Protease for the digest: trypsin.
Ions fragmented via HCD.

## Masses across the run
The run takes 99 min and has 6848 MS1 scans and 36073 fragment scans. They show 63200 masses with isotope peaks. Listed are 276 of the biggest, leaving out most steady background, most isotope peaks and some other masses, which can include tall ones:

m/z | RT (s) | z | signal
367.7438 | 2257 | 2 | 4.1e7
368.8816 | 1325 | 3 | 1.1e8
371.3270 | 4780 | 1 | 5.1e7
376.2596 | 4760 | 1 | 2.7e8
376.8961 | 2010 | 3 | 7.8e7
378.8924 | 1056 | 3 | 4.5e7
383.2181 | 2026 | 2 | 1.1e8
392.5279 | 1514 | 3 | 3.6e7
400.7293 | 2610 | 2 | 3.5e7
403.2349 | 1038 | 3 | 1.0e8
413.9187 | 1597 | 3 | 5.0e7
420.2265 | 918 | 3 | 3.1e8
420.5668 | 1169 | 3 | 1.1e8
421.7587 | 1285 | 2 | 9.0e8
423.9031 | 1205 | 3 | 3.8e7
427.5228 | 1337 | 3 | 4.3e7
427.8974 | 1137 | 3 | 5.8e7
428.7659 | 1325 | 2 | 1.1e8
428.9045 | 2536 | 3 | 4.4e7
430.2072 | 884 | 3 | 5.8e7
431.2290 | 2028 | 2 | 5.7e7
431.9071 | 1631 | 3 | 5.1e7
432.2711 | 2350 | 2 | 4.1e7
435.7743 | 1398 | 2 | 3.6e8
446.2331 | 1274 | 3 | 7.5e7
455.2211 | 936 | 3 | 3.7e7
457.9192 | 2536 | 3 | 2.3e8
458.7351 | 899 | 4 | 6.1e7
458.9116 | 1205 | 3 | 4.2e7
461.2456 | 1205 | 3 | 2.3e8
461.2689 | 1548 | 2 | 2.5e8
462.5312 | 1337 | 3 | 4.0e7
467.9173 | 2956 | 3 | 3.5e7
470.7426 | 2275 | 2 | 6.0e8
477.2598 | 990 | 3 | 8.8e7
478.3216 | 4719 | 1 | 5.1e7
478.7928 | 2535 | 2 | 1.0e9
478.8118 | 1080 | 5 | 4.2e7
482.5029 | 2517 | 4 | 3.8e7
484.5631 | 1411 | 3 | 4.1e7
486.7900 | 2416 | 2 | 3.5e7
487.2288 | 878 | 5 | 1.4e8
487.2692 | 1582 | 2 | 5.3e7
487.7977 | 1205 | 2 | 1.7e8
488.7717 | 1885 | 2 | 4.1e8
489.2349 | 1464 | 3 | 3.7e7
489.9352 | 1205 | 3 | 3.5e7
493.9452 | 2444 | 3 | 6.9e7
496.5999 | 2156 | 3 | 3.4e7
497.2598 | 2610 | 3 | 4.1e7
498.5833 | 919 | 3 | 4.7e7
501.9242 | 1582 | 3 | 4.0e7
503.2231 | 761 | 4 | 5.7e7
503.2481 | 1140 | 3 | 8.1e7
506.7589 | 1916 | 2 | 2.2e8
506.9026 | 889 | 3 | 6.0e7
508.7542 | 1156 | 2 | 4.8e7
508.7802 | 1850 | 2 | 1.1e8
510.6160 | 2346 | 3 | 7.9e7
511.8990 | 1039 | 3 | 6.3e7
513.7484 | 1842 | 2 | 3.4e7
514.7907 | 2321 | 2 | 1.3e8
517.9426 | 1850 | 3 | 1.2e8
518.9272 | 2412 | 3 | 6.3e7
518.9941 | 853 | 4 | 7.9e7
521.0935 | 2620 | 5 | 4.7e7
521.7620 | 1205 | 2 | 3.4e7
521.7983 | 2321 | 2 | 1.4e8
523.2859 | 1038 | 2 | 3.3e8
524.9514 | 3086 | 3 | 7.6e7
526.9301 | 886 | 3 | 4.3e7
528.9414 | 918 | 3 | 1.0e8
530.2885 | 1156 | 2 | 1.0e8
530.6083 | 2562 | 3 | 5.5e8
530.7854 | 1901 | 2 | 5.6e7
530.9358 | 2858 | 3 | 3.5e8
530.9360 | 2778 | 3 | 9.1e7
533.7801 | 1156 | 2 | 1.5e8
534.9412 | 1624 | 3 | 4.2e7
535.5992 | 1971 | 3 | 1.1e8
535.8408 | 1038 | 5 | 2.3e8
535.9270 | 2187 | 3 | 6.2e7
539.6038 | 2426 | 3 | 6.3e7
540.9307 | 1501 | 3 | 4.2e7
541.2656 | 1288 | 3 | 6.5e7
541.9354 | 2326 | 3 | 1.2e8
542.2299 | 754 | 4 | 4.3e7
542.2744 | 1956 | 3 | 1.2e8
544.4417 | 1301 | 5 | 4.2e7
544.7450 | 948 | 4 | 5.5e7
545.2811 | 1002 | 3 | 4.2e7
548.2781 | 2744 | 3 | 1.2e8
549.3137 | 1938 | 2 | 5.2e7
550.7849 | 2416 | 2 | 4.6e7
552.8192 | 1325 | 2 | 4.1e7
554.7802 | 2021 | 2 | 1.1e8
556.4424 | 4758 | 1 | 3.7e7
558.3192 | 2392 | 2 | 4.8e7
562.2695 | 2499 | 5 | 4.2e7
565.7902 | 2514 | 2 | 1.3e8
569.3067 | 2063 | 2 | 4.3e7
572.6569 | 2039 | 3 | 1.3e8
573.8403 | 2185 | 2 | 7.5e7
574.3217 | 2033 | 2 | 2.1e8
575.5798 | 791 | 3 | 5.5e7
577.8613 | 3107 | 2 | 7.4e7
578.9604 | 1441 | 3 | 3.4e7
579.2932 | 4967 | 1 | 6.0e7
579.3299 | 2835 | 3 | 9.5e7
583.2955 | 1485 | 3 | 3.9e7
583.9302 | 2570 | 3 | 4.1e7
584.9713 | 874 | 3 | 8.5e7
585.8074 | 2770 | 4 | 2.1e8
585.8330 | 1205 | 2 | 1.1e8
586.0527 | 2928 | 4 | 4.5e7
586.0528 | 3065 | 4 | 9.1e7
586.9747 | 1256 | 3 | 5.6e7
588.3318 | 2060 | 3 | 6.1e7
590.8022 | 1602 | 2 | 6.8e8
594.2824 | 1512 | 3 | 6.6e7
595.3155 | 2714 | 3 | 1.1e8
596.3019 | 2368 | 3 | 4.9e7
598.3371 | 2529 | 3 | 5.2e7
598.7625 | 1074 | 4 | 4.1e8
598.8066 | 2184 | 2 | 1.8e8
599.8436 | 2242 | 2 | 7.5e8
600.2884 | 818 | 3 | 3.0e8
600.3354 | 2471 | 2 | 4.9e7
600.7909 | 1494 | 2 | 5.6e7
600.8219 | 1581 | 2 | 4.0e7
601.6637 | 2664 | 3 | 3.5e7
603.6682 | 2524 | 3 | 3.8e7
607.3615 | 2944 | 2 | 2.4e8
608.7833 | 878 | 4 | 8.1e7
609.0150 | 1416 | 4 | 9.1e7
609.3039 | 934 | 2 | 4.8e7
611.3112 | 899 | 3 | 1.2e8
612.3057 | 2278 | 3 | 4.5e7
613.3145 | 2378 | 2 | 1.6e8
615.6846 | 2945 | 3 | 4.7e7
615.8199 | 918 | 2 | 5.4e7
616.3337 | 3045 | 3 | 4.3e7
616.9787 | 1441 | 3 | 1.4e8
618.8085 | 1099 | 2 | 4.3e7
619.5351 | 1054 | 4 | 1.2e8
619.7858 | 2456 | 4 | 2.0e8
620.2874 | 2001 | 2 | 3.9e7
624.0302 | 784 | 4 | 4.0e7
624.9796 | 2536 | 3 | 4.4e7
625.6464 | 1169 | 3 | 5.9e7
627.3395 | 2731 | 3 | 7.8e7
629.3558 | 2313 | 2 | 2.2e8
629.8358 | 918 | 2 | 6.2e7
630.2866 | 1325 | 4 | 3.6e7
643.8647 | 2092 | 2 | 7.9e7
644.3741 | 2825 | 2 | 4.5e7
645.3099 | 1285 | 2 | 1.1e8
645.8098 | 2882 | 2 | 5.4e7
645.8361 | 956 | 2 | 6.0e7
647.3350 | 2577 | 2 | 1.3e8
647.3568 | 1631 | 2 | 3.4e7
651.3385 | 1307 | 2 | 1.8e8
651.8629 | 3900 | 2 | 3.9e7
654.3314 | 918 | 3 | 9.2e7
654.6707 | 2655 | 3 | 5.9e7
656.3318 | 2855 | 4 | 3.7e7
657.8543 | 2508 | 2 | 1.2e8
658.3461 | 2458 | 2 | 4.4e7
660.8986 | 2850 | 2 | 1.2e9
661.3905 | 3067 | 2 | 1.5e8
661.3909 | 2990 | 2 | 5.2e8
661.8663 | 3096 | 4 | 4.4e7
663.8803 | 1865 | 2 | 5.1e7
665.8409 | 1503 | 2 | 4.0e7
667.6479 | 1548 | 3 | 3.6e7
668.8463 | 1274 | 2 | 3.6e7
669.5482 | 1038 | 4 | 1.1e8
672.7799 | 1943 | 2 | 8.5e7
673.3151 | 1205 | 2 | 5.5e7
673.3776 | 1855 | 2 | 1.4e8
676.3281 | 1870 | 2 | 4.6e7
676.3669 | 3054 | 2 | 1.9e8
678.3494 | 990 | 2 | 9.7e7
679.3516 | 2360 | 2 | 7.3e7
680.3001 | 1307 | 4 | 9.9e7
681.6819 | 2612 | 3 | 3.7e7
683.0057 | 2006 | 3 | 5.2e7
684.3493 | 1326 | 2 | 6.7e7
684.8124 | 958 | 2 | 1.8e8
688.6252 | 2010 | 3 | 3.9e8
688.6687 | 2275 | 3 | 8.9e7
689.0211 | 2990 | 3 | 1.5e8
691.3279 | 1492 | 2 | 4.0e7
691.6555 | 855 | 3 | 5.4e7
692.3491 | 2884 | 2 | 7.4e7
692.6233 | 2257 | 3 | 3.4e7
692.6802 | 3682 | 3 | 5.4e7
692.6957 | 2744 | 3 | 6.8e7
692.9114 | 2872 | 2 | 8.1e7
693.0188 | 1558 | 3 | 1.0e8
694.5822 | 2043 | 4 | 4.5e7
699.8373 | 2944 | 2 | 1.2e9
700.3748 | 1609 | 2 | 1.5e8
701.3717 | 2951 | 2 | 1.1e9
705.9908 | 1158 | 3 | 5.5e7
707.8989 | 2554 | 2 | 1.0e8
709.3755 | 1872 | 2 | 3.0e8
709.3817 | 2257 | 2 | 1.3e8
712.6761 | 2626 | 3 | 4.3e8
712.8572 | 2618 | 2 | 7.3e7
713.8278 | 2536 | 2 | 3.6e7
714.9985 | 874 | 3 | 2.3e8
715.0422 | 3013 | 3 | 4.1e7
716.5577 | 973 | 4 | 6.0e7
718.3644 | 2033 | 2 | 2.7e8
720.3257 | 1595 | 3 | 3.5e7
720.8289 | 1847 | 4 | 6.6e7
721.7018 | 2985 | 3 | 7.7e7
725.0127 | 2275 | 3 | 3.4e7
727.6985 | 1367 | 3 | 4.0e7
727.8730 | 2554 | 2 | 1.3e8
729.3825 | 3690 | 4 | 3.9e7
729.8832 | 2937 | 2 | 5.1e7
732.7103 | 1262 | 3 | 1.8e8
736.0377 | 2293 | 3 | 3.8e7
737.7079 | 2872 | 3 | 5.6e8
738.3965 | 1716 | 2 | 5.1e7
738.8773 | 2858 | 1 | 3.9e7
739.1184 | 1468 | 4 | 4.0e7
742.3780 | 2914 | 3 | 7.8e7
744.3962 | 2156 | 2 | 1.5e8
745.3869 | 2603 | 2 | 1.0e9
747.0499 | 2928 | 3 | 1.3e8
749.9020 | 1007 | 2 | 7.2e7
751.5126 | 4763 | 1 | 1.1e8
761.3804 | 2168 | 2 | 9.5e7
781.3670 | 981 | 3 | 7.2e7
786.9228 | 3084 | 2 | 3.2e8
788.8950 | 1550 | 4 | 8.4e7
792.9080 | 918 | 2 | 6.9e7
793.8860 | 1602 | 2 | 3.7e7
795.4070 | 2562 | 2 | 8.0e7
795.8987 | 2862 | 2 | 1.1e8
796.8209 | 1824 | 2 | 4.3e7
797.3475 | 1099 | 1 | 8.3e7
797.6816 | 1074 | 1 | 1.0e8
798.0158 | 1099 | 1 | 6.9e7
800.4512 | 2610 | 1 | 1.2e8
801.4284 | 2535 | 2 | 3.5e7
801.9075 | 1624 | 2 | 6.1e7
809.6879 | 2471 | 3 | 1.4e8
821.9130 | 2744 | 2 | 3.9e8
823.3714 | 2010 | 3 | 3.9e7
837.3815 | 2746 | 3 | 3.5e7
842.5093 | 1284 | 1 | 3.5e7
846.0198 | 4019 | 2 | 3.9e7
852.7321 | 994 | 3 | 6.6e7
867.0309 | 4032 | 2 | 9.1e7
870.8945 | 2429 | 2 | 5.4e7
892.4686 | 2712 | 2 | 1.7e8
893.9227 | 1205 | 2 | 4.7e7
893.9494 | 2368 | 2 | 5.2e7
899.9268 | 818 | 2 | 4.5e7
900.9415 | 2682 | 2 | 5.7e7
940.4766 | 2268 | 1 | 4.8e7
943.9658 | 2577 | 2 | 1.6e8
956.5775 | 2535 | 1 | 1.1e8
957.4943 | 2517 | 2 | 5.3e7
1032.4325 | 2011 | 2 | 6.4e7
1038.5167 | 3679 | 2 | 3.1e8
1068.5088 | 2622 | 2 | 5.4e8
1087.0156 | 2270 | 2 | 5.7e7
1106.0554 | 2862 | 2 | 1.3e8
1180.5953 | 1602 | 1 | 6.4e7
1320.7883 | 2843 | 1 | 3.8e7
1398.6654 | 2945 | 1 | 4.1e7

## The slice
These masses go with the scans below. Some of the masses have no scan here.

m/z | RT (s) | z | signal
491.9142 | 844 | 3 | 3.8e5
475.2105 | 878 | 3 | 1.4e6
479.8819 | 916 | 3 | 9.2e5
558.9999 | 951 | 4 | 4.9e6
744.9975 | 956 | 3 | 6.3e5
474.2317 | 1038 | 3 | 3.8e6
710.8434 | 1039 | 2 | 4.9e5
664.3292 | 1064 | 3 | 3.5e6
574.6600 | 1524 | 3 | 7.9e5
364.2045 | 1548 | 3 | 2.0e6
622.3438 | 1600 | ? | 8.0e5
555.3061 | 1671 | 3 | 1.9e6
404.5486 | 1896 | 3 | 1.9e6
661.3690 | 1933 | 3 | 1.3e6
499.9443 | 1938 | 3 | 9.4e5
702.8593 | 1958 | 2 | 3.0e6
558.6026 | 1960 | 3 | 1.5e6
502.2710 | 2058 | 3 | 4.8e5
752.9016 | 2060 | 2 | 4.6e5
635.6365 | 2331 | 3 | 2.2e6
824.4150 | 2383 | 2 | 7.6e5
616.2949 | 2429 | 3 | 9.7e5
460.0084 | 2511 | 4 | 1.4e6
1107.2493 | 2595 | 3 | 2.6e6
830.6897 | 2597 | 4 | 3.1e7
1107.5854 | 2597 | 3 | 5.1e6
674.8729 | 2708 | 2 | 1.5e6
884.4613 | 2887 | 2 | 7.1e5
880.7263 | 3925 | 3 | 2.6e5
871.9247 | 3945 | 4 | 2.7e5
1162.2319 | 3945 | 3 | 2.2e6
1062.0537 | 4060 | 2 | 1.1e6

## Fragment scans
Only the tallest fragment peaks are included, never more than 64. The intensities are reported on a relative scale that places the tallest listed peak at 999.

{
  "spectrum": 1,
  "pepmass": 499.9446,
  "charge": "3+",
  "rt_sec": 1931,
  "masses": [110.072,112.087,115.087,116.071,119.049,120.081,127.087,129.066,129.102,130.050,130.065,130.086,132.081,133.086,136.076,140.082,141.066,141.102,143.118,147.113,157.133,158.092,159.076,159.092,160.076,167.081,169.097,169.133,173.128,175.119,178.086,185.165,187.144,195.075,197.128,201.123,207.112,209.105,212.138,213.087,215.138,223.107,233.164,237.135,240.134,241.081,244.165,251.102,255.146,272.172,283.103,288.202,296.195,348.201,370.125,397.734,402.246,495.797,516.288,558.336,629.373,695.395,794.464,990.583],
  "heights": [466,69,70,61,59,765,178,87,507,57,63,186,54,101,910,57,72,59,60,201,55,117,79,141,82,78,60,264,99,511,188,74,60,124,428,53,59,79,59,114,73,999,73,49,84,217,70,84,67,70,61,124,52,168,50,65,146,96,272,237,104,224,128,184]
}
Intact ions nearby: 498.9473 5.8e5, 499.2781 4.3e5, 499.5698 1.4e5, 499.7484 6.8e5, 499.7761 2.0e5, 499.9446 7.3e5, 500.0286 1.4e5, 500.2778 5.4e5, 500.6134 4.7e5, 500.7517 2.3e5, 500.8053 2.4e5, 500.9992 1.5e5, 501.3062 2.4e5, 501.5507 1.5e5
Explained peaks: 223.107: a2, 136.076: immonium Y, 175.119: y1, 110.072: immonium H, 197.128: int. VP, 169.133: int. VP-CO, 558.336: y6, 695.395: y7, 990.583: y10, 348.201: y7++, 402.246: y4, 794.464: y8, 288.202: y2, 158.092: y1-NH3, 173.128: int. TV-CO, 495.797: y10++, 251.102: b2, 159.076: int. GT, 141.066: int. GT-H2O, 112.087: immonium R-NH3, 397.734: y8++, 201.123: int. TV, 296.195: int. VPV, 237.135: int. VH
Interpretation: SYGTVPVVHGVGGLR
Confidence: 0.99

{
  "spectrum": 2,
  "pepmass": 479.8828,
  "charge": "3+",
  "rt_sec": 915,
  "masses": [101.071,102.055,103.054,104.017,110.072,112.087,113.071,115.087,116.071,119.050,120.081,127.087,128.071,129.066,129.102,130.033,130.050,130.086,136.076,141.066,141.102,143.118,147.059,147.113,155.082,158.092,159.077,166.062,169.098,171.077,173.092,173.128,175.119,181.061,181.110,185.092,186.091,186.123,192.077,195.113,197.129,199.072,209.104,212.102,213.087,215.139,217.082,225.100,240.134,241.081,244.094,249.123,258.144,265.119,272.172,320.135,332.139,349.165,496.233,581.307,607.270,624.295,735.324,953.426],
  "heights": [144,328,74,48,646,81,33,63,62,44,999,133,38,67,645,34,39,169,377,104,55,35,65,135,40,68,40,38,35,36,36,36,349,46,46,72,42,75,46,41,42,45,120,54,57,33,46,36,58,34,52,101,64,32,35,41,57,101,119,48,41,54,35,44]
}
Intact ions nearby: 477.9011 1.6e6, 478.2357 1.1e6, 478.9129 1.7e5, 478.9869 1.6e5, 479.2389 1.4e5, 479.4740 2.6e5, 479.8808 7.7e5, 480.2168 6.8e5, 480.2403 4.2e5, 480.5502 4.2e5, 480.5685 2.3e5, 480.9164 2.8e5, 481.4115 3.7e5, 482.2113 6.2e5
Explained peaks: 120.081: immonium F, 110.072: immonium H, 175.119: y1, 102.055: immonium E, 101.071: immonium Q, 496.233: y3, 249.123: a2, 349.165: y2, 112.087: immonium R-NH3, 158.092: y1-NH3, 332.139: y2-NH3, 624.295: y4, 953.426: y7, 607.270: y4-NH3, 735.324: y5-NH3
Interpretation: FEAHSNQQFC[Propionamide]R
Confidence: 0.90

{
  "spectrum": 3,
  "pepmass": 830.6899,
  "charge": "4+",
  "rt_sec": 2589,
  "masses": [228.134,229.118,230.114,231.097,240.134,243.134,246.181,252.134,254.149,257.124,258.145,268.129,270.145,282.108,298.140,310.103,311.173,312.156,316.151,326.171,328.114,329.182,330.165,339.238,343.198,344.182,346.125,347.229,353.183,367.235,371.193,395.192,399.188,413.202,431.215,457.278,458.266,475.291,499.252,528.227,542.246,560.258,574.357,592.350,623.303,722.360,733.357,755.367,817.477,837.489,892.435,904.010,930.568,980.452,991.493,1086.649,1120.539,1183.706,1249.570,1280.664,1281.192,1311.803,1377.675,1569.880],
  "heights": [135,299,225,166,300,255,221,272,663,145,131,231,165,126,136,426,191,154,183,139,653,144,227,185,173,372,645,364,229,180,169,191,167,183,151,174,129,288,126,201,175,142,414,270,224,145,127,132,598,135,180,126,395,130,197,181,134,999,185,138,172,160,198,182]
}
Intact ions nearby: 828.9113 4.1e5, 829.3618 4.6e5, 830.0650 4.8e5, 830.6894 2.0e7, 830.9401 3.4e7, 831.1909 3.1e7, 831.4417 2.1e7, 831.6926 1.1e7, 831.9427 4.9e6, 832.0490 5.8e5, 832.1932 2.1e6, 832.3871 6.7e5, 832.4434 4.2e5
Explained peaks: 1183.706: y12, 254.149: int. PGV, 328.114: int. ETD-H2O, 346.125: int. ETD, 817.477: y8, 574.357: y5, 930.568: y9, 344.182: b3, 347.229: y3, 240.134: int. IGS-H2O, 475.291: y4, 252.134: int. PTA-H2O, 592.350: y12++, 330.165: int. TDL, 246.181: y2, 311.173: int. VQT-H2O, 413.202: int. DLSP, 316.151: int. DLS, 1569.880: y15, 1086.649: y11, 367.235: int. PGVI, 542.246: b5-H2O, 457.278: y4-H2O, 343.198: int. GSVV, 371.193: int. PTAT, 270.145: int. PTA, 1311.803: y13, 312.156: int. TDL-H2O, 329.182: int. VQT, 560.258: b5, 326.171: b3-H2O, 1280.664: b24++, 298.140: int. DLS-H2O, 258.145: int. IGS, 458.266: y4-NH3, 499.252: int. PTATQ
Interpretation: TIETDLSPTATQQQHVEEKPGVIGSVVQTVK
Confidence: 0.90

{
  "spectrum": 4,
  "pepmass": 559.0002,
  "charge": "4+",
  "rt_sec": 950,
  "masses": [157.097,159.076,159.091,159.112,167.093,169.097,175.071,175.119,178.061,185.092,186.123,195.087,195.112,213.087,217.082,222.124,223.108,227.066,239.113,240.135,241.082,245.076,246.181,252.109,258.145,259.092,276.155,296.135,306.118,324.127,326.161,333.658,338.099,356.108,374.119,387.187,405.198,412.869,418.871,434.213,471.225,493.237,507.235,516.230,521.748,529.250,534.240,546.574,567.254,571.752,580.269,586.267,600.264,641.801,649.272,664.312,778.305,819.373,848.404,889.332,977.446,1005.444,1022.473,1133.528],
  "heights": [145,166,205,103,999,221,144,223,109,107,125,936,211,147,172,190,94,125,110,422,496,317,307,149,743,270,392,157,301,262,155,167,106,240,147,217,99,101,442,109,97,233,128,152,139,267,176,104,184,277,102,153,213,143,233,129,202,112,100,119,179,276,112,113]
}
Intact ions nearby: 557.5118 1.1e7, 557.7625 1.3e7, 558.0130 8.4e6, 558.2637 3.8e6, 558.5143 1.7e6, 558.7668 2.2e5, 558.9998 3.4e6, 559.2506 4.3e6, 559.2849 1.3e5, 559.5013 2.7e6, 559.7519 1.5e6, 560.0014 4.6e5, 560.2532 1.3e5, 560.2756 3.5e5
Explained peaks: 167.093: b3-H2O++, 258.145: y2-H2O, 276.155: y2, 306.118: int. HGE-H2O, 324.127: int. HGE, 356.108: int. EDE-H2O, 649.272: y5, 387.187: y3-H2O, 600.264: b10++, 159.091: immonium W, 778.305: y6, 567.254: b14+++, 534.240: y4, 333.658: b5++, 516.230: y4-H2O, 374.119: int. EDE, 664.312: b11++, 405.198: y3
Interpretation: RHGEWGPSYEKQEDEEEK
Confidence: 0.90

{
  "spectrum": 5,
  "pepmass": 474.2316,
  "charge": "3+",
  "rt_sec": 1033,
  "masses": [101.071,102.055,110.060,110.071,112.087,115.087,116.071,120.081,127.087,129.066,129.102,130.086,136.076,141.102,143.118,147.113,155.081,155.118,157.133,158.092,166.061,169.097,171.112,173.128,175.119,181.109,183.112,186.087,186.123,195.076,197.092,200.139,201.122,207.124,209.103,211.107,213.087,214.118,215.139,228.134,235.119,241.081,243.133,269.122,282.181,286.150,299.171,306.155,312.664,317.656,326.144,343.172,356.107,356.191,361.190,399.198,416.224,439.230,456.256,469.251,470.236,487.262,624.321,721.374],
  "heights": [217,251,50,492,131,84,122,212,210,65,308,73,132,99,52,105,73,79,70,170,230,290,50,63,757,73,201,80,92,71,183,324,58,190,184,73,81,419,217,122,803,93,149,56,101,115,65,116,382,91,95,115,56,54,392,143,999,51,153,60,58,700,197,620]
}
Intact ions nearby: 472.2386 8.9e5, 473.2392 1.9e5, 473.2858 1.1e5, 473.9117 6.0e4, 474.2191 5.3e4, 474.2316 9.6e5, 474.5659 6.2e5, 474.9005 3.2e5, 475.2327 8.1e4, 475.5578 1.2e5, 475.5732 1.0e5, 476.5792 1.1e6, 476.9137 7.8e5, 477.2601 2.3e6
Explained peaks: 416.224: y4, 235.119: int. PH, 175.119: y1, 487.262: y5, 721.374: y7, 110.071: immonium H, 214.118: b2, 361.190: y7++, 312.664: y6++, 200.139: int. NL-CO, 169.097: int. AP, 102.055: immonium E, 215.139: int. LE-CO, 127.087: int. PG-CO, 624.321: y6, 207.124: int. PH-CO, 209.103: int. HA, 197.092: b2-NH3, 158.092: y1-NH3, 243.133: int. LE, 399.198: y4-NH3, 112.087: immonium R-NH3, 228.134: int. NL, 306.155: int. PHA, 141.102: int. AP-CO, 186.123: a2, 213.087: int. DP, 181.109: int. HA-CO, 155.081: int. PG, 469.251: y5-H2O, 470.236: y5-NH3
Interpretation: VNLEEDPHAPGSR
Confidence: 0.99

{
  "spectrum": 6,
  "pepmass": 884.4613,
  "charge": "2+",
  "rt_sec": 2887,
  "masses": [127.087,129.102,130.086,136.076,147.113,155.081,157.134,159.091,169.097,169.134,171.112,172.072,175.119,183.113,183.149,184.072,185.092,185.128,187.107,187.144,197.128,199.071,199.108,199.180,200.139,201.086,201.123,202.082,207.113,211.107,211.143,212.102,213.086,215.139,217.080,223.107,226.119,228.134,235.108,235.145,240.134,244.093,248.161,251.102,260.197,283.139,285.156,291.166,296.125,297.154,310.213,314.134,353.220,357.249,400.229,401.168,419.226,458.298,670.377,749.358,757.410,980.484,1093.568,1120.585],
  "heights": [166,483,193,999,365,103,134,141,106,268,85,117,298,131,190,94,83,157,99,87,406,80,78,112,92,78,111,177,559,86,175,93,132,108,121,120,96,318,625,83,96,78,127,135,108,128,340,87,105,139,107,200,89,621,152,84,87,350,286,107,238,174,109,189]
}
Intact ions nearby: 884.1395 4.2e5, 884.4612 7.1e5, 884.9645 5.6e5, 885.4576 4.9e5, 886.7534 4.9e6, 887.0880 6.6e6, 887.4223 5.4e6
Explained peaks: 136.076: immonium Y, 235.108: b2, 357.249: y3, 207.113: a2, 129.102: y1-H2O, 147.113: y1, 458.298: y4, 670.377: y6, 757.410: y7, 314.134: int. PDT, 130.086: y1-NH3, 1120.585: y10, 260.197: y2, 296.125: int. PDT-H2O, 401.168: int. SPDT
Interpretation: YAINSVSYISPDTPLK
Confidence: 0.99

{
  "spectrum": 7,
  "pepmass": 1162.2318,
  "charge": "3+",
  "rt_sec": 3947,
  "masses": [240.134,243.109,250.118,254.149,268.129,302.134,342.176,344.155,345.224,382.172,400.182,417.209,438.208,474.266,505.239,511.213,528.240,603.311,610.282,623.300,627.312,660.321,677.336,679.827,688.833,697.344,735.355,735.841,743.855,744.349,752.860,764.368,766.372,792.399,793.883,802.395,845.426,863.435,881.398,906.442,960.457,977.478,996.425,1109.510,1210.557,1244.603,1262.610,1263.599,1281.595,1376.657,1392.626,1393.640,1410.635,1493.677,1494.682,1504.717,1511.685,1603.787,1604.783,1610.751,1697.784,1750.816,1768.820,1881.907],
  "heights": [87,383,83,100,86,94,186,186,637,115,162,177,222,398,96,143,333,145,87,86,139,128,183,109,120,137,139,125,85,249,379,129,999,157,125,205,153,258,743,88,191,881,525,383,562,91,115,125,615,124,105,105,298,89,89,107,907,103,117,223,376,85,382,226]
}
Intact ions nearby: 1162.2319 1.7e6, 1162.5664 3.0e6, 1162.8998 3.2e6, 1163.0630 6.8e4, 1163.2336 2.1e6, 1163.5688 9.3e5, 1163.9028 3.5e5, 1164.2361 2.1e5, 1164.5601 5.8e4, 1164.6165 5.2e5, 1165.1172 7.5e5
Explained peaks: 766.372: y6, 1511.685: y13, 977.478: b10, 881.398: y7, 345.224: y3, 1281.595: y11, 1210.557: y10, 996.425: y8, 474.266: y4, 243.109: b3, 1109.510: y9, 1768.820: y16, 752.860: b15++, 1697.784: y15, 528.240: int. PSTNQ, 1410.635: y12, 863.435: b9, 744.349: b15-NH3++, 1881.907: y17, 1610.751: y14, 438.208: int. HSVN, 802.395: b16++, 960.457: b10-NH3, 342.176: int. NQV, 344.155: int. TNQ, 677.336: b7, 400.182: int. NPST, 845.426: b9-H2O, 603.311: y5, 627.312: int. PSTNQV, 764.368: b8, 793.883: b16-NH3++, 1376.657: b14, 688.833: b14++, 1604.783: b16 isotope, 1262.610: b13, 679.827: b14-H2O++, 1504.717: b15, 1393.640: y12-H2O isotope, 1392.626: y12-H2O, 1603.787: b16, 302.134: int. TEA, 1244.603: b13-H2O, 1494.682: y13-H2O isotope, 1493.677: y13-H2O, 623.300: b13-NH3++, 1750.816: y16-H2O, 743.855: b15-H2O++
Interpretation: ANGPTVHSVNPSTNQVIASVTEATLDDYEEGLR
Confidence: 0.99

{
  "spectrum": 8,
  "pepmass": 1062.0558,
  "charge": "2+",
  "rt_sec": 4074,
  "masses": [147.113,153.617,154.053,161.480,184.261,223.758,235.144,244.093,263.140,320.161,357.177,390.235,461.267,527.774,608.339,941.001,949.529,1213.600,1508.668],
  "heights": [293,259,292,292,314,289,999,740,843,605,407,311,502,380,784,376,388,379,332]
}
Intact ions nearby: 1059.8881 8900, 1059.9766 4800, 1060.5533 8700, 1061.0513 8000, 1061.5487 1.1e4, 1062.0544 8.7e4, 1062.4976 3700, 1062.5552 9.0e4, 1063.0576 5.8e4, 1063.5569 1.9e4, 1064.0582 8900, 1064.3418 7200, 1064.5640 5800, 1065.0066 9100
Explained peaks: 235.144: a2, 263.140: b2, 608.339: y6, 244.093: int. NE, 320.161: b3, 461.267: y5, 357.177: int. LNE, 949.529: y9, 390.235: y4, 147.113: y1
Interpretation: VYGLNEIQAGELVEFASGVK
Confidence: 0.90

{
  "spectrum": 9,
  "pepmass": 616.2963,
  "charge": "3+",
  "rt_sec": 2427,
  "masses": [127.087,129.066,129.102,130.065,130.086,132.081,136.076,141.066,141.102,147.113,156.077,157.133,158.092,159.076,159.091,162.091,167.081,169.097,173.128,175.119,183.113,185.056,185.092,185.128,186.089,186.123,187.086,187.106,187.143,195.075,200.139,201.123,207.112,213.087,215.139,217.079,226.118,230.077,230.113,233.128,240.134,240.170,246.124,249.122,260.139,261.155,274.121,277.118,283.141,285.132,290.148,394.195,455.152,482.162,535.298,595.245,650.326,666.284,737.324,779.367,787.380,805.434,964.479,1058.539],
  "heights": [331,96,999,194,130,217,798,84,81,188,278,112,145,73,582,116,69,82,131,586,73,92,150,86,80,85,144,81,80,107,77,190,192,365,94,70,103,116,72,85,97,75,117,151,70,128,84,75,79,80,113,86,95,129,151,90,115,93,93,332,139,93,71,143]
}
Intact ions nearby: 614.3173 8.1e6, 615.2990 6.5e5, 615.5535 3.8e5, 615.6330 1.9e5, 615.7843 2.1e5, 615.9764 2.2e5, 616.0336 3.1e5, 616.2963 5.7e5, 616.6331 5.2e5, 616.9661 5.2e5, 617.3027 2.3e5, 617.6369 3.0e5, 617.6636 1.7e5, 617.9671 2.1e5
Explained peaks: 175.119: y1, 207.112: a2, 535.298: y4, 158.092: y1-NH3, 1058.539: y9, 787.380: y6, 650.326: y5, 394.195: y6++
Interpretation: FSDNPDIGTLHDNFVR
Confidence: 0.90

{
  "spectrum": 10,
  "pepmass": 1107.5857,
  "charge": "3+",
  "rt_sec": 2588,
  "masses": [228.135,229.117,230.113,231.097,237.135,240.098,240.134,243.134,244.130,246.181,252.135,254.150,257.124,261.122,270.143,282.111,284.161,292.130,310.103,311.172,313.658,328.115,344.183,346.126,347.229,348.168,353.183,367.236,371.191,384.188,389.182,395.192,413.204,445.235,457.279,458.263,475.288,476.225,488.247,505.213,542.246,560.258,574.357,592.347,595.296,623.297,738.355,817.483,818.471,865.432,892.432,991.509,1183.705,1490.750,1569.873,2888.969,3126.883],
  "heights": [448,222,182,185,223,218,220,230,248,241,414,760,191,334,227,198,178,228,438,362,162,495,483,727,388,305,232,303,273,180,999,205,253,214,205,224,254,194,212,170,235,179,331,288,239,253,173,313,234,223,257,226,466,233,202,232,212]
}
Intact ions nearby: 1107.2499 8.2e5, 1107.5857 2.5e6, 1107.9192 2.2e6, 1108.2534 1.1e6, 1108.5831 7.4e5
Explained peaks: 254.150: int. PGV, 346.126: int. ETD, 328.115: int. ETD-H2O, 344.183: b3, 1183.705: y12, 252.135: int. PTA-H2O, 347.229: y3, 574.357: y5, 817.483: y8, 367.236: int. PGVI, 371.191: int. PTAT, 475.288: y4, 413.204: int. DLSP, 244.130: int. GSV, 246.181: y2, 542.246: b5-H2O, 270.143: int. PTA, 458.263: y4-NH3, 445.235: b4, 457.279: y4-H2O, 1569.873: y15, 560.258: b5
Interpretation: TIETDLSPTATQQQHVEEKPGVIGSVVQTVK isolated at M+1
Confidence: 0.90

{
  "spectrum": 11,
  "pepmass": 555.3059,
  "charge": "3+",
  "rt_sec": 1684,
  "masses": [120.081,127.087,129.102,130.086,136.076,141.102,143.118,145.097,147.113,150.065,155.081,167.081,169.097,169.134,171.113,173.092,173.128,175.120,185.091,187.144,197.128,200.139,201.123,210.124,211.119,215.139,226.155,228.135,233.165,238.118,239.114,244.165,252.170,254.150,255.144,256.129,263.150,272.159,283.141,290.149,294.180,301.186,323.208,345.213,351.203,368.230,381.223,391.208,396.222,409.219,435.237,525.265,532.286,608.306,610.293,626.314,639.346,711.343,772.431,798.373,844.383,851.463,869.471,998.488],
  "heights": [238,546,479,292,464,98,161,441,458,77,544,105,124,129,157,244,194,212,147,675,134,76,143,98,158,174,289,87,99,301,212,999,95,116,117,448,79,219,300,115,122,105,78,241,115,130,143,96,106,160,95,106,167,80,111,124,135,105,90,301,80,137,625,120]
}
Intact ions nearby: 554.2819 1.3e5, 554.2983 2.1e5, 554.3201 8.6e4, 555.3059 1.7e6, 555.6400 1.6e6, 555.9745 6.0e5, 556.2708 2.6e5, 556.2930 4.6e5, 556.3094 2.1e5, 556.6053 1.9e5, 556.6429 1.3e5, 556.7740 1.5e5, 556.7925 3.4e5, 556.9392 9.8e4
Explained peaks: 244.165: y2, 869.471: y8, 155.081: b2-H2O, 129.102: y1-H2O, 147.113: y1, 256.129: b3-H2O, 145.097: a2, 283.141: int. PAN, 130.086: y1-NH3, 226.155: y2-H2O, 173.092: b2, 345.213: y3, 272.159: int. TLG, 851.463: y8-H2O, 639.346: y12++, 626.314: int. PANIET, 254.150: int. TLG-H2O, 396.222: int. PANI, 525.265: int. PANIE, 435.237: y8++
Interpretation: ATTLGLTHPANIETPK
Confidence: 0.90
Likely also present: ISISTSGGSFR, 2+, precursor 556.29. Ions: 175.120: y1, 201.123: b2, 409.219: y3, 610.293: y6, 711.343: y7, 798.373: y8, 998.488: y10

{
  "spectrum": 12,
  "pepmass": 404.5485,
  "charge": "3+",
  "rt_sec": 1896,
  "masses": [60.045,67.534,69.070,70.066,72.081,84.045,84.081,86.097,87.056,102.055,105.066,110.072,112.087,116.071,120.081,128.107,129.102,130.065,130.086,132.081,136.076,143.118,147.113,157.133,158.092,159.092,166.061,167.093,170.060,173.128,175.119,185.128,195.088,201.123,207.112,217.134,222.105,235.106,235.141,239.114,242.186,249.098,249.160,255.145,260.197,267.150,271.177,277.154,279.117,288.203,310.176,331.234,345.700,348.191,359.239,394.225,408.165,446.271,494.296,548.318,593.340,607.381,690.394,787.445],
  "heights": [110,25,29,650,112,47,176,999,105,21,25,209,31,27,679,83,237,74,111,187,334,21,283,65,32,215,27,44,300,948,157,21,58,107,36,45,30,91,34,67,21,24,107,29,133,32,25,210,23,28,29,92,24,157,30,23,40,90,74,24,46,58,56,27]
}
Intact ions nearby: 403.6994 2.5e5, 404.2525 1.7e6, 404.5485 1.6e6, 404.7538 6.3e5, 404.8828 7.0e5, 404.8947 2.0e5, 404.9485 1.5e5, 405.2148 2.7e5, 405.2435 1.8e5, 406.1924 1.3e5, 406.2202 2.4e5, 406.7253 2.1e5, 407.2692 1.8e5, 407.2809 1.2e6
Explained peaks: 86.097: immonium L/I, 120.081: immonium F, 70.066: immonium P, 159.092: immonium W, 110.072: immonium H, 175.119: y1, 60.045: immonium S, 446.271: y4, 690.394: y6, 593.340: y5, 158.092: y1-NH3, 112.087: immonium R-NH3, 359.239: y3, 288.203: y2, 787.445: y7, 271.177: y2-NH3, 345.700: y6++, 394.225: y7++
Interpretation: WTHPPFSAIR
Confidence: 0.99

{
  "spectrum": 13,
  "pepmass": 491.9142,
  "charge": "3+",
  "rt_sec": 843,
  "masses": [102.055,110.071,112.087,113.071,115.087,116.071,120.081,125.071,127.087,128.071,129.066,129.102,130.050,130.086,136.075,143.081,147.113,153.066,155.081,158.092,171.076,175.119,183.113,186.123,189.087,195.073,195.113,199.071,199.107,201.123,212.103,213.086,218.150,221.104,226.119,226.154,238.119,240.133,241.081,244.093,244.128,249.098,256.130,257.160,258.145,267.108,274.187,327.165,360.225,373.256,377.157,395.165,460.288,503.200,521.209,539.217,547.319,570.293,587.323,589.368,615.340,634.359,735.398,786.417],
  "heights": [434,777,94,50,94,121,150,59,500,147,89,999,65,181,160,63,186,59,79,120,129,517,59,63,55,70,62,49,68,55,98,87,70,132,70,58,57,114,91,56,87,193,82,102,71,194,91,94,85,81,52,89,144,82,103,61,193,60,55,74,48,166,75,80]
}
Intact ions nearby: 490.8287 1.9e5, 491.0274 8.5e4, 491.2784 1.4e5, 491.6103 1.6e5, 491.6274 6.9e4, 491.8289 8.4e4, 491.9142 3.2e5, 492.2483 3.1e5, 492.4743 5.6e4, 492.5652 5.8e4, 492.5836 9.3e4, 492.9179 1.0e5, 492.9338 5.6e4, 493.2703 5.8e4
Explained peaks: 110.071: immonium H, 175.119: y1, 102.055: a1, 267.108: b2, 547.319: y5, 249.098: b2-H2O, 460.288: y4, 158.092: y1-NH3, 240.133: int. GSL-H2O, 521.209: b5-H2O, 257.160: y2-NH3, 112.087: immonium R-NH3, 274.187: y2, 395.165: b3, 373.256: y3, 735.398: y7, 258.145: int. GSL, 539.217: b5, 377.157: b3-H2O
Interpretation: EHQGSLSTSSSVVR
Confidence: 0.99

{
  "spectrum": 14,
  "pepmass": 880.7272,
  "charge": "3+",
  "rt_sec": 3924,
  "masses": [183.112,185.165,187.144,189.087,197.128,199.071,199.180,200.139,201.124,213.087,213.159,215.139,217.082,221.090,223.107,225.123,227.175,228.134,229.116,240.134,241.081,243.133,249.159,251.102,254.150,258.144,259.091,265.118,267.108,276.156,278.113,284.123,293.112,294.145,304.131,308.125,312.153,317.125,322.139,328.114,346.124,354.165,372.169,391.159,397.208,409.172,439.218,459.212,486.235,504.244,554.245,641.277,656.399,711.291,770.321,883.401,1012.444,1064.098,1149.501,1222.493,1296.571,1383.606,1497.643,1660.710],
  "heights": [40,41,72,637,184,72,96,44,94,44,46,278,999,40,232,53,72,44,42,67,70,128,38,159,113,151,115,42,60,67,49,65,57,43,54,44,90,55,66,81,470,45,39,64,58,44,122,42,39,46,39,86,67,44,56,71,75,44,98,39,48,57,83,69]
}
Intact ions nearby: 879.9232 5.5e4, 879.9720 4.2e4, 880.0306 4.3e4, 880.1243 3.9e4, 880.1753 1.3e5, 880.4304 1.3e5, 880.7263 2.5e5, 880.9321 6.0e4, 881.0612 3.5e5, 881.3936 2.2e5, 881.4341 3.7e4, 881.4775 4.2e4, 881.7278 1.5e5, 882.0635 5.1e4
Explained peaks: 217.082: b2, 189.087: a2, 346.124: b3, 215.139: int. TL, 223.107: int. SY-CO, 197.128: int. TL-H2O, 251.102: int. SY, 258.144: y2-H2O, 243.133: int. EI, 439.218: y3, 259.091: int. EE, 1149.501: y9, 201.124: int. IS, 641.277: y5, 1497.643: y12, 328.114: b3-H2O, 1012.444: y8, 187.144: int. TL-CO, 199.071: b2-H2O, 883.401: y7, 241.081: int. EE-H2O, 1660.710: y13, 276.156: y2, 322.139: int. YGT, 267.108: int. HE, 1383.606: y11, 293.112: int. YE, 770.321: y6, 304.131: int. YGT-H2O, 225.123: int. EI-H2O, 278.113: int. YN, 1296.571: y10, 308.125: int. SYG, 409.172: int. SYGT, 459.212: b4, 265.118: int. YE-CO, 221.090: int. YG, 183.112: int. IS-H2O, 554.245: y4, 372.169: int. SFH
Interpretation: SEEISYGTLYNSFHELESDYEK
Confidence: 0.99

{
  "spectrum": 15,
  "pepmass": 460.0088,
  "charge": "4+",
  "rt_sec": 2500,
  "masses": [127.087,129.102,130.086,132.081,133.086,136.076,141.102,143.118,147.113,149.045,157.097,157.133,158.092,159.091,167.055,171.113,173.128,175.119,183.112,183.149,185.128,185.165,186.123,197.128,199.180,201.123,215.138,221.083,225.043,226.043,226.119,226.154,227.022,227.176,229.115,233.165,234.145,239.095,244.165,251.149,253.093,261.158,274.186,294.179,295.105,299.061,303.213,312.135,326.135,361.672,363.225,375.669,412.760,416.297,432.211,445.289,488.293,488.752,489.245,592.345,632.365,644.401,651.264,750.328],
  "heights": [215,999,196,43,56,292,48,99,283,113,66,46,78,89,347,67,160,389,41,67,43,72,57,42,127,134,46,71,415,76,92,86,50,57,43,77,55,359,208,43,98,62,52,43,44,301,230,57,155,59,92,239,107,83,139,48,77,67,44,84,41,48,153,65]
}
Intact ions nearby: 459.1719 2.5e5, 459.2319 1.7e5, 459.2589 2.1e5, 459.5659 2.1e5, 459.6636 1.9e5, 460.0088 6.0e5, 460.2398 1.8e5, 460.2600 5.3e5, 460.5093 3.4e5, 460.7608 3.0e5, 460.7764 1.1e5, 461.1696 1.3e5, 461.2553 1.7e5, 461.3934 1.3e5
Explained peaks: 129.102: y1-H2O, 136.076: immonium Y, 147.113: y1, 375.669: b6++, 244.165: y2, 130.086: y1-NH3, 326.135: b5++, 651.264: b5, 432.211: b7++, 253.093: b2, 226.154: y2-H2O, 592.345: y5, 488.752: b8++, 750.328: b6
Interpretation: DHFNHVILAVVGYKPK
Confidence: 0.99

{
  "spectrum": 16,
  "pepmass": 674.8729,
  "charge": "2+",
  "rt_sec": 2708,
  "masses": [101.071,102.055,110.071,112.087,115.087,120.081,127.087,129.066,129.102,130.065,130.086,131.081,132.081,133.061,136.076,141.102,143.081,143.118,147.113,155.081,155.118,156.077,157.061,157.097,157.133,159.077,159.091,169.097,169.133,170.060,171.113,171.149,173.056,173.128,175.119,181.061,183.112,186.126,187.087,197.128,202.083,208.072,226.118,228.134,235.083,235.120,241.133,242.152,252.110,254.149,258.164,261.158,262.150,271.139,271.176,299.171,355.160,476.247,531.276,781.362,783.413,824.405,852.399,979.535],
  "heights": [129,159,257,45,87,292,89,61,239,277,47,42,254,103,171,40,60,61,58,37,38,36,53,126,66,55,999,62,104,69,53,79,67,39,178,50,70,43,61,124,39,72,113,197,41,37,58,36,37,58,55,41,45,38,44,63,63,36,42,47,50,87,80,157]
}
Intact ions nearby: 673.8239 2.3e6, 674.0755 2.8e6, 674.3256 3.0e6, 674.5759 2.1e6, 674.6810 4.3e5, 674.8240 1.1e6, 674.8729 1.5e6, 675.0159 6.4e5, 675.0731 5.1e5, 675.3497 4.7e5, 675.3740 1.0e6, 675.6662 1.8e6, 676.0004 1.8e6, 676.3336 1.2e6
Explained peaks: 120.081: immonium F, 129.102: a2, 228.134: b3, 175.119: y1, 136.076: immonium Y, 979.535: y8, 157.097: b2, 299.171: b4, 783.413: y6, 112.087: immonium R-NH3, 271.176: a4
Interpretation: GVAAAPVINFYAR
Confidence: 0.99

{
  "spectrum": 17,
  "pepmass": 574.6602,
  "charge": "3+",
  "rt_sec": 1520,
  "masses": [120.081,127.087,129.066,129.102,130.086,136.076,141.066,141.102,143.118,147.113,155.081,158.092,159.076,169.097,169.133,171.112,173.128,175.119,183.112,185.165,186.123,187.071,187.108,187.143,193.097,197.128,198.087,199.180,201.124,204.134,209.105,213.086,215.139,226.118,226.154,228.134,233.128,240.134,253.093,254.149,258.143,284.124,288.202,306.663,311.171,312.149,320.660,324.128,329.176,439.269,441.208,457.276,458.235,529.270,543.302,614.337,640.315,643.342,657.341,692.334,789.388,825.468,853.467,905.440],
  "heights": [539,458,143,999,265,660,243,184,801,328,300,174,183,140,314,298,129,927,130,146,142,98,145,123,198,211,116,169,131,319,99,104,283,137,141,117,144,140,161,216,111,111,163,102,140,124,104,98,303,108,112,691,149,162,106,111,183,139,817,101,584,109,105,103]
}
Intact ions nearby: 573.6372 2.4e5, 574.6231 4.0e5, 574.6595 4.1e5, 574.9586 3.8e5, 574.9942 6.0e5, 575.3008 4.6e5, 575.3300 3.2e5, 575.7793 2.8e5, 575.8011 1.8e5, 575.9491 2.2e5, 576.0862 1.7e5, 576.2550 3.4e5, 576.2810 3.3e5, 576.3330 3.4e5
Explained peaks: 129.102: y1-H2O, 657.341: b5, 457.276: y5, 147.113: y1, 204.134: y2, 329.176: b5++, 130.086: y1-NH3, 254.149: int. PGV, 640.315: b5-NH3, 187.108: y2-NH3, 186.123: y2-H2O, 311.171: int. NPV, 643.342: y7, 284.124: int. GEP, 825.468: a7, 543.302: b4, 853.467: b7, 320.660: b5-NH3++
Interpretation: RTK[Carbamyl]NNPVLIGEPGVGK
Confidence: 0.35
Other contenders: [Carbamyl]-RTKNNPVLIGEPGVGK [0.05]

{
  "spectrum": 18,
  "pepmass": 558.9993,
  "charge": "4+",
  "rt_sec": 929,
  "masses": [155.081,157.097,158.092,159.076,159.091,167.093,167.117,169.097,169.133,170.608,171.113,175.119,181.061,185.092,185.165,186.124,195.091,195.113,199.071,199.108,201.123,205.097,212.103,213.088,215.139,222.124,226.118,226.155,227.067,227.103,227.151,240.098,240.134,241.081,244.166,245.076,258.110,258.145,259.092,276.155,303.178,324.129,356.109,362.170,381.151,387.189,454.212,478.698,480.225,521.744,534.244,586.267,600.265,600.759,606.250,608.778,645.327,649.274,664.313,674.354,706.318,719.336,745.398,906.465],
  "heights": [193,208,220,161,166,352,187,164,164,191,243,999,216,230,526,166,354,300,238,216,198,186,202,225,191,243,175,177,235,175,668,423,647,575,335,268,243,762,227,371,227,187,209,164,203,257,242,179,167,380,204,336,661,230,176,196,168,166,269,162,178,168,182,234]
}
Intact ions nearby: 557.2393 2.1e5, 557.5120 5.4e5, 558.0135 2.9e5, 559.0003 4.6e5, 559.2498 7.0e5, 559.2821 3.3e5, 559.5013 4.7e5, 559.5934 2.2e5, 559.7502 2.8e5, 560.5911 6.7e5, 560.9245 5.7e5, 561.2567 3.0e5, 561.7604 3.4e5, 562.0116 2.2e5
Same precursor as scan 4 and at about the same time. The peaks in common include that scan's b10++, b11++, y2, y4 and y5.
Explained peaks: 258.145: y2-H2O, 600.265: b10++, 276.155: y2, 167.093: b3-H2O++, 664.313: b11++, 387.189: y3-H2O, 454.212: b8++, 534.244: y4, 324.129: int. HGE, 719.336: b12-H2O++, 649.274: y5, 159.091: immonium W, 362.170: b6++
Interpretation: RHGEWGPSYEKQEDEEEK
Confidence: 0.90

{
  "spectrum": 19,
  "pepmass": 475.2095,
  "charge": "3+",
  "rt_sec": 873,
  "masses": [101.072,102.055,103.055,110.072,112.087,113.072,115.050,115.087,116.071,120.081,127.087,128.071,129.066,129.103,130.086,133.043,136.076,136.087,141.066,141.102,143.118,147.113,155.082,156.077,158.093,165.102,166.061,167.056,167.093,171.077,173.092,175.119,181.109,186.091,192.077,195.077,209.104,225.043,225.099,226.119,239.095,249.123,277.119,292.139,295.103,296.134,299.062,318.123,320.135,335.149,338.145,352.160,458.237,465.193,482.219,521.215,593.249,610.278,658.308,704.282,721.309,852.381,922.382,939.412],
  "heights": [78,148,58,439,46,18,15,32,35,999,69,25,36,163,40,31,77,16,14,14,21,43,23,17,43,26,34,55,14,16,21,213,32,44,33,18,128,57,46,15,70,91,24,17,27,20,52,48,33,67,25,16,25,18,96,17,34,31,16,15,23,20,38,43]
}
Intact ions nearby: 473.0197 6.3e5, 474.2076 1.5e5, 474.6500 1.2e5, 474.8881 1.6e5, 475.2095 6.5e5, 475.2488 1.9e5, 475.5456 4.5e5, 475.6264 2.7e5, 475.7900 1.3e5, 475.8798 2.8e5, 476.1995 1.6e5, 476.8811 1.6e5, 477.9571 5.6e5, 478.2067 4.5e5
Relative to scan 2, this peptide measures about 14.02 Da lighter. The peaks in common include scan 2's y1. Shifted by that mass: scan 2's y2 to 335.149, y3 to 482.219, y4 to 610.278, y7 to 939.412.
Explained peaks: 120.081: immonium F, 110.072: immonium H, 175.119: y1, 102.055: immonium E, 209.104: int. AH, 482.219: y3, 249.123: a2, 101.072: immonium Q, 335.149: y2, 318.123: y2-NH3, 225.099: int. HS, 112.087: immonium R-NH3, 939.412: y7, 158.093: y1-NH3, 922.382: y7-NH3, 593.249: y4-NH3, 320.135: int. EAH-H2O, 181.109: int. AH-CO, 133.043: immonium C(cam), 610.278: y4, 338.145: int. EAH, 277.119: b2, 721.309: y5-NH3, 296.134: int. AHS, 852.381: y6, 465.193: y3-NH3
Interpretation: FEAHSNQQFC[Carbamidomethyl]R
Confidence: 0.99

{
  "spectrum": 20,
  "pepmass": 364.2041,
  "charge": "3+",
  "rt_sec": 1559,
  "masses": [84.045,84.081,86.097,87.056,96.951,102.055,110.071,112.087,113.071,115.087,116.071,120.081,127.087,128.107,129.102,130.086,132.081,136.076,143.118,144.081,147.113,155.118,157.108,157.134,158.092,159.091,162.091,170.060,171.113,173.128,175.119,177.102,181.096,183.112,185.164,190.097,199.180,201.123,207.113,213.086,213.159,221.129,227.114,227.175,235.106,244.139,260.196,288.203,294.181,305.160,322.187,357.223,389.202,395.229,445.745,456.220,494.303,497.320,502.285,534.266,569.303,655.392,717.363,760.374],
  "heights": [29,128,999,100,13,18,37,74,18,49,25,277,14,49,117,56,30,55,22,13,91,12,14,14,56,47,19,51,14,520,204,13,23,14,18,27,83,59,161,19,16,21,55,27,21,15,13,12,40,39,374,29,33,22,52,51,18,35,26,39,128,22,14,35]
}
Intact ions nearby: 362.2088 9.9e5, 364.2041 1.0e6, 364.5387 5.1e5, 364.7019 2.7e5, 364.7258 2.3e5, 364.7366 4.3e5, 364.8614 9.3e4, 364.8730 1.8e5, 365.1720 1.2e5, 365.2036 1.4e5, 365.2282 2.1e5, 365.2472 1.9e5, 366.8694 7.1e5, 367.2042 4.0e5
Explained peaks: 86.097: immonium L/I, 173.128: a2, 322.187: y2, 120.081: immonium F, 175.119: y1, 199.180: int. LI-CO, 112.087: immonium R-NH3, 201.123: b2, 158.092: y1-NH3, 445.745: y7++, 456.220: int. SRPD, 534.266: y4, 305.160: y2-NH3, 760.374: y6-NH3, 389.202: y6++, 357.223: int. ISR, 227.175: int. LI, 502.285: y8++, 213.086: int. PD, 244.139: int. SR, 183.112: b2-H2O, 157.108: y1-H2O
Interpretation: SLISRPDFR
Confidence: 0.99

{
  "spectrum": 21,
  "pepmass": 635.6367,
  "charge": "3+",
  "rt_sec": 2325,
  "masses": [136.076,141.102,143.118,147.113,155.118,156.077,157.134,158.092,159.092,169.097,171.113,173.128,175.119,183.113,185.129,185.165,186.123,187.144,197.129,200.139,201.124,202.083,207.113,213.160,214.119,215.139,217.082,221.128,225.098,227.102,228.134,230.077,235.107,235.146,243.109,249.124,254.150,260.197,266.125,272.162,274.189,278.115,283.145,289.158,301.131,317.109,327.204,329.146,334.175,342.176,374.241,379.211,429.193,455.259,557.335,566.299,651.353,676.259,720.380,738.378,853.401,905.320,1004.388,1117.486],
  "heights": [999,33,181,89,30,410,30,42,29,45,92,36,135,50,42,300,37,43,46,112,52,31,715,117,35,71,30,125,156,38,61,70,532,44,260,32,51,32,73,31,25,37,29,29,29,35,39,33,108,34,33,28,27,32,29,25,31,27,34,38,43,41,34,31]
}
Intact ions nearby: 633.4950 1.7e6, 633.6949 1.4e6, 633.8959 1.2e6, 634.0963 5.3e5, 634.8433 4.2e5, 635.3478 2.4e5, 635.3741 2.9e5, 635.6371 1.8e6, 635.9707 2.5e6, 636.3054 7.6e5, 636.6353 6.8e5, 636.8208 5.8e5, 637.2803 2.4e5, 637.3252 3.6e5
Explained peaks: 136.076: immonium Y, 207.113: a2, 235.107: b2, 156.077: y1, 185.165: int. VI-CO, 243.109: y2, 225.098: y2-H2O, 213.160: int. VI, 334.175: b3, 266.125: int. HQ, 230.077: int. ND, 228.134: y4++, 327.204: int. IVN, 186.123: int. VN-CO, 214.119: int. VN, 317.109: int. NDS, 342.176: y3, 720.380: y6, 329.146: int. VND, 455.259: y4, 202.083: int. ND-CO, 301.131: int. YH, 379.211: int. HQL, 566.299: y5-NH3
Interpretation: AYVIVNDSC[Carbamidomethyl]YHQLVSH
Confidence: 0.80

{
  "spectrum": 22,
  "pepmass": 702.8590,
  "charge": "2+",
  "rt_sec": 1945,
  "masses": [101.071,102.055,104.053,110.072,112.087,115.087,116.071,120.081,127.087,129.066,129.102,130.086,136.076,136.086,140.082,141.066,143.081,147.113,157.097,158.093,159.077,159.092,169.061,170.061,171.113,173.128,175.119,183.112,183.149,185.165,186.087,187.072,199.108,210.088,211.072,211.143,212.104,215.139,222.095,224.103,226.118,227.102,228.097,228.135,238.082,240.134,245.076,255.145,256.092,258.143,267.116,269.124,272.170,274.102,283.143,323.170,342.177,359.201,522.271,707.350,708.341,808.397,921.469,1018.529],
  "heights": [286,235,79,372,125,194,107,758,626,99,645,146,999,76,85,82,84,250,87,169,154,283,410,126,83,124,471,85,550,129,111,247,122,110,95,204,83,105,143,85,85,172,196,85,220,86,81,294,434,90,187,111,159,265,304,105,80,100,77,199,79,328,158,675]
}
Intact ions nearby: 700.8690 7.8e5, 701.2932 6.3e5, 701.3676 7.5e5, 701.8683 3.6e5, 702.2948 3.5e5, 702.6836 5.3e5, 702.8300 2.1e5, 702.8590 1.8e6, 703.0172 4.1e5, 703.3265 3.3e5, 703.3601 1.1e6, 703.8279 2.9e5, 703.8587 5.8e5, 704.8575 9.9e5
Explained peaks: 136.076: immonium Y, 1018.529: y9, 175.119: y1, 256.092: b3-H2O, 169.061: b2-H2O, 808.397: y7, 255.145: y2-NH3, 101.071: immonium Q, 274.102: b3, 187.072: b2, 102.055: a1, 707.350: y6, 158.093: y1-NH3, 272.170: y2, 921.469: y8, 159.077: a2, 112.087: immonium R-NH3, 359.201: y3, 258.143: int. GSL, 240.134: int. GSL-H2O, 342.177: y3-NH3, 522.271: y4
Interpretation: EGSLPLTGQYSPR
Confidence: 0.99

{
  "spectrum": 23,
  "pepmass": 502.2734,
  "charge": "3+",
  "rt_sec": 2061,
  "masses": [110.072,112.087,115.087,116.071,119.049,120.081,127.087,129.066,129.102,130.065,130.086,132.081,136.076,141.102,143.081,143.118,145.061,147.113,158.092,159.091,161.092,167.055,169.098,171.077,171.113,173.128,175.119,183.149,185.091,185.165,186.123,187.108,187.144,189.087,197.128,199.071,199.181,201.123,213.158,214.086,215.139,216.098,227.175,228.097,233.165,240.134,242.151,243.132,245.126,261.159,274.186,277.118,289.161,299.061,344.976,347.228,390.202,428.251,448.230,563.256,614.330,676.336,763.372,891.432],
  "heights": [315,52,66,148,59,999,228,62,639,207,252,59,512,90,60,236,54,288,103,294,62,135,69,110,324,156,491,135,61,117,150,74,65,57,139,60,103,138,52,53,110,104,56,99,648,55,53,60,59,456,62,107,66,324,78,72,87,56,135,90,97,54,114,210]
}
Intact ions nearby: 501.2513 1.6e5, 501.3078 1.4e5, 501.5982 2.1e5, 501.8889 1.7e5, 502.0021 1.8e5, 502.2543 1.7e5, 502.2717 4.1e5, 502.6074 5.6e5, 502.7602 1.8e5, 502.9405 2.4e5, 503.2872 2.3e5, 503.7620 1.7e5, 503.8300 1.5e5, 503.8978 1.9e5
Explained peaks: 129.102: y1-H2O, 159.091: immonium W, 147.113: y1, 130.086: y1-NH3, 186.123: b2, 614.330: b5, 141.102: b3-H2O++, 347.228: y3, 169.098: b2-NH3, 289.161: y5++, 428.251: b4
Interpretation: KGLEWVNTTESLK
Confidence: 0.90

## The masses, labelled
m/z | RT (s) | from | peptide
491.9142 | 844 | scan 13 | EHQGSLSTSSSVVR
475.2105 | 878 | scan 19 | FEAHSNQQFC[Carbamidomethyl]R
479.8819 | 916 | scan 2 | FEAHSNQQFC[Propionamide]R
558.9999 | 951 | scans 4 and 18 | RHGEWGPSYEKQEDEEEK
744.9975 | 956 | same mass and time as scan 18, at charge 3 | RHGEWGPSYEKQEDEEEK
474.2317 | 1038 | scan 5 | VNLEEDPHAPGSR
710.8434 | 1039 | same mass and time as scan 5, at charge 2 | VNLEEDPHAPGSR
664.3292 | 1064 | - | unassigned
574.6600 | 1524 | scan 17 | RTK[Carbamyl]NNPVLIGEPGVGK (only a guess)
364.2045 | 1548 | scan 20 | SLISRPDFR
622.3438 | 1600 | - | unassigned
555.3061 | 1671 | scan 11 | ATTLGLTHPANIETPK
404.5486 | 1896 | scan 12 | WTHPPFSAIR
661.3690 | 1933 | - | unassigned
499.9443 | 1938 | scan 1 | SYGTVPVVHGVGGLR
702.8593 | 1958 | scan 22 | EGSLPLTGQYSPR
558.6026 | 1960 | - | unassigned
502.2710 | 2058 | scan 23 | KGLEWVNTTESLK
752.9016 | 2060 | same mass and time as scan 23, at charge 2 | KGLEWVNTTESLK
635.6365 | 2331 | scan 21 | AYVIVNDSC[Carbamidomethyl]YHQLVSH (uncertain)
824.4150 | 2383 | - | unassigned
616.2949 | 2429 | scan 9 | FSDNPDIGTLHDNFVR
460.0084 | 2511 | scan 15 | DHFNHVILAVVGYKPK
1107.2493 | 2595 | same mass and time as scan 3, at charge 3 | TIETDLSPTATQQQHVEEKPGVIGSVVQTVK
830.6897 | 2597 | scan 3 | TIETDLSPTATQQQHVEEKPGVIGSVVQTVK
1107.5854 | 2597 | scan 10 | TIETDLSPTATQQQHVEEKPGVIGSVVQTVK isolated at M+1
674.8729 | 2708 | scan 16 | GVAAAPVINFYAR
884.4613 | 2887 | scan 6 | YAINSVSYISPDTPLK
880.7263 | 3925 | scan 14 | SEEISYGTLYNSFHELESDYEK
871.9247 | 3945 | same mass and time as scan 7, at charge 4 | ANGPTVHSVNPSTNQVIASVTEATLDDYEEGLR
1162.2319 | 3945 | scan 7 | ANGPTVHSVNPSTNQVIASVTEATLDDYEEGLR
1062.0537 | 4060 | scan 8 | VYGLNEIQAGELVEFASGVK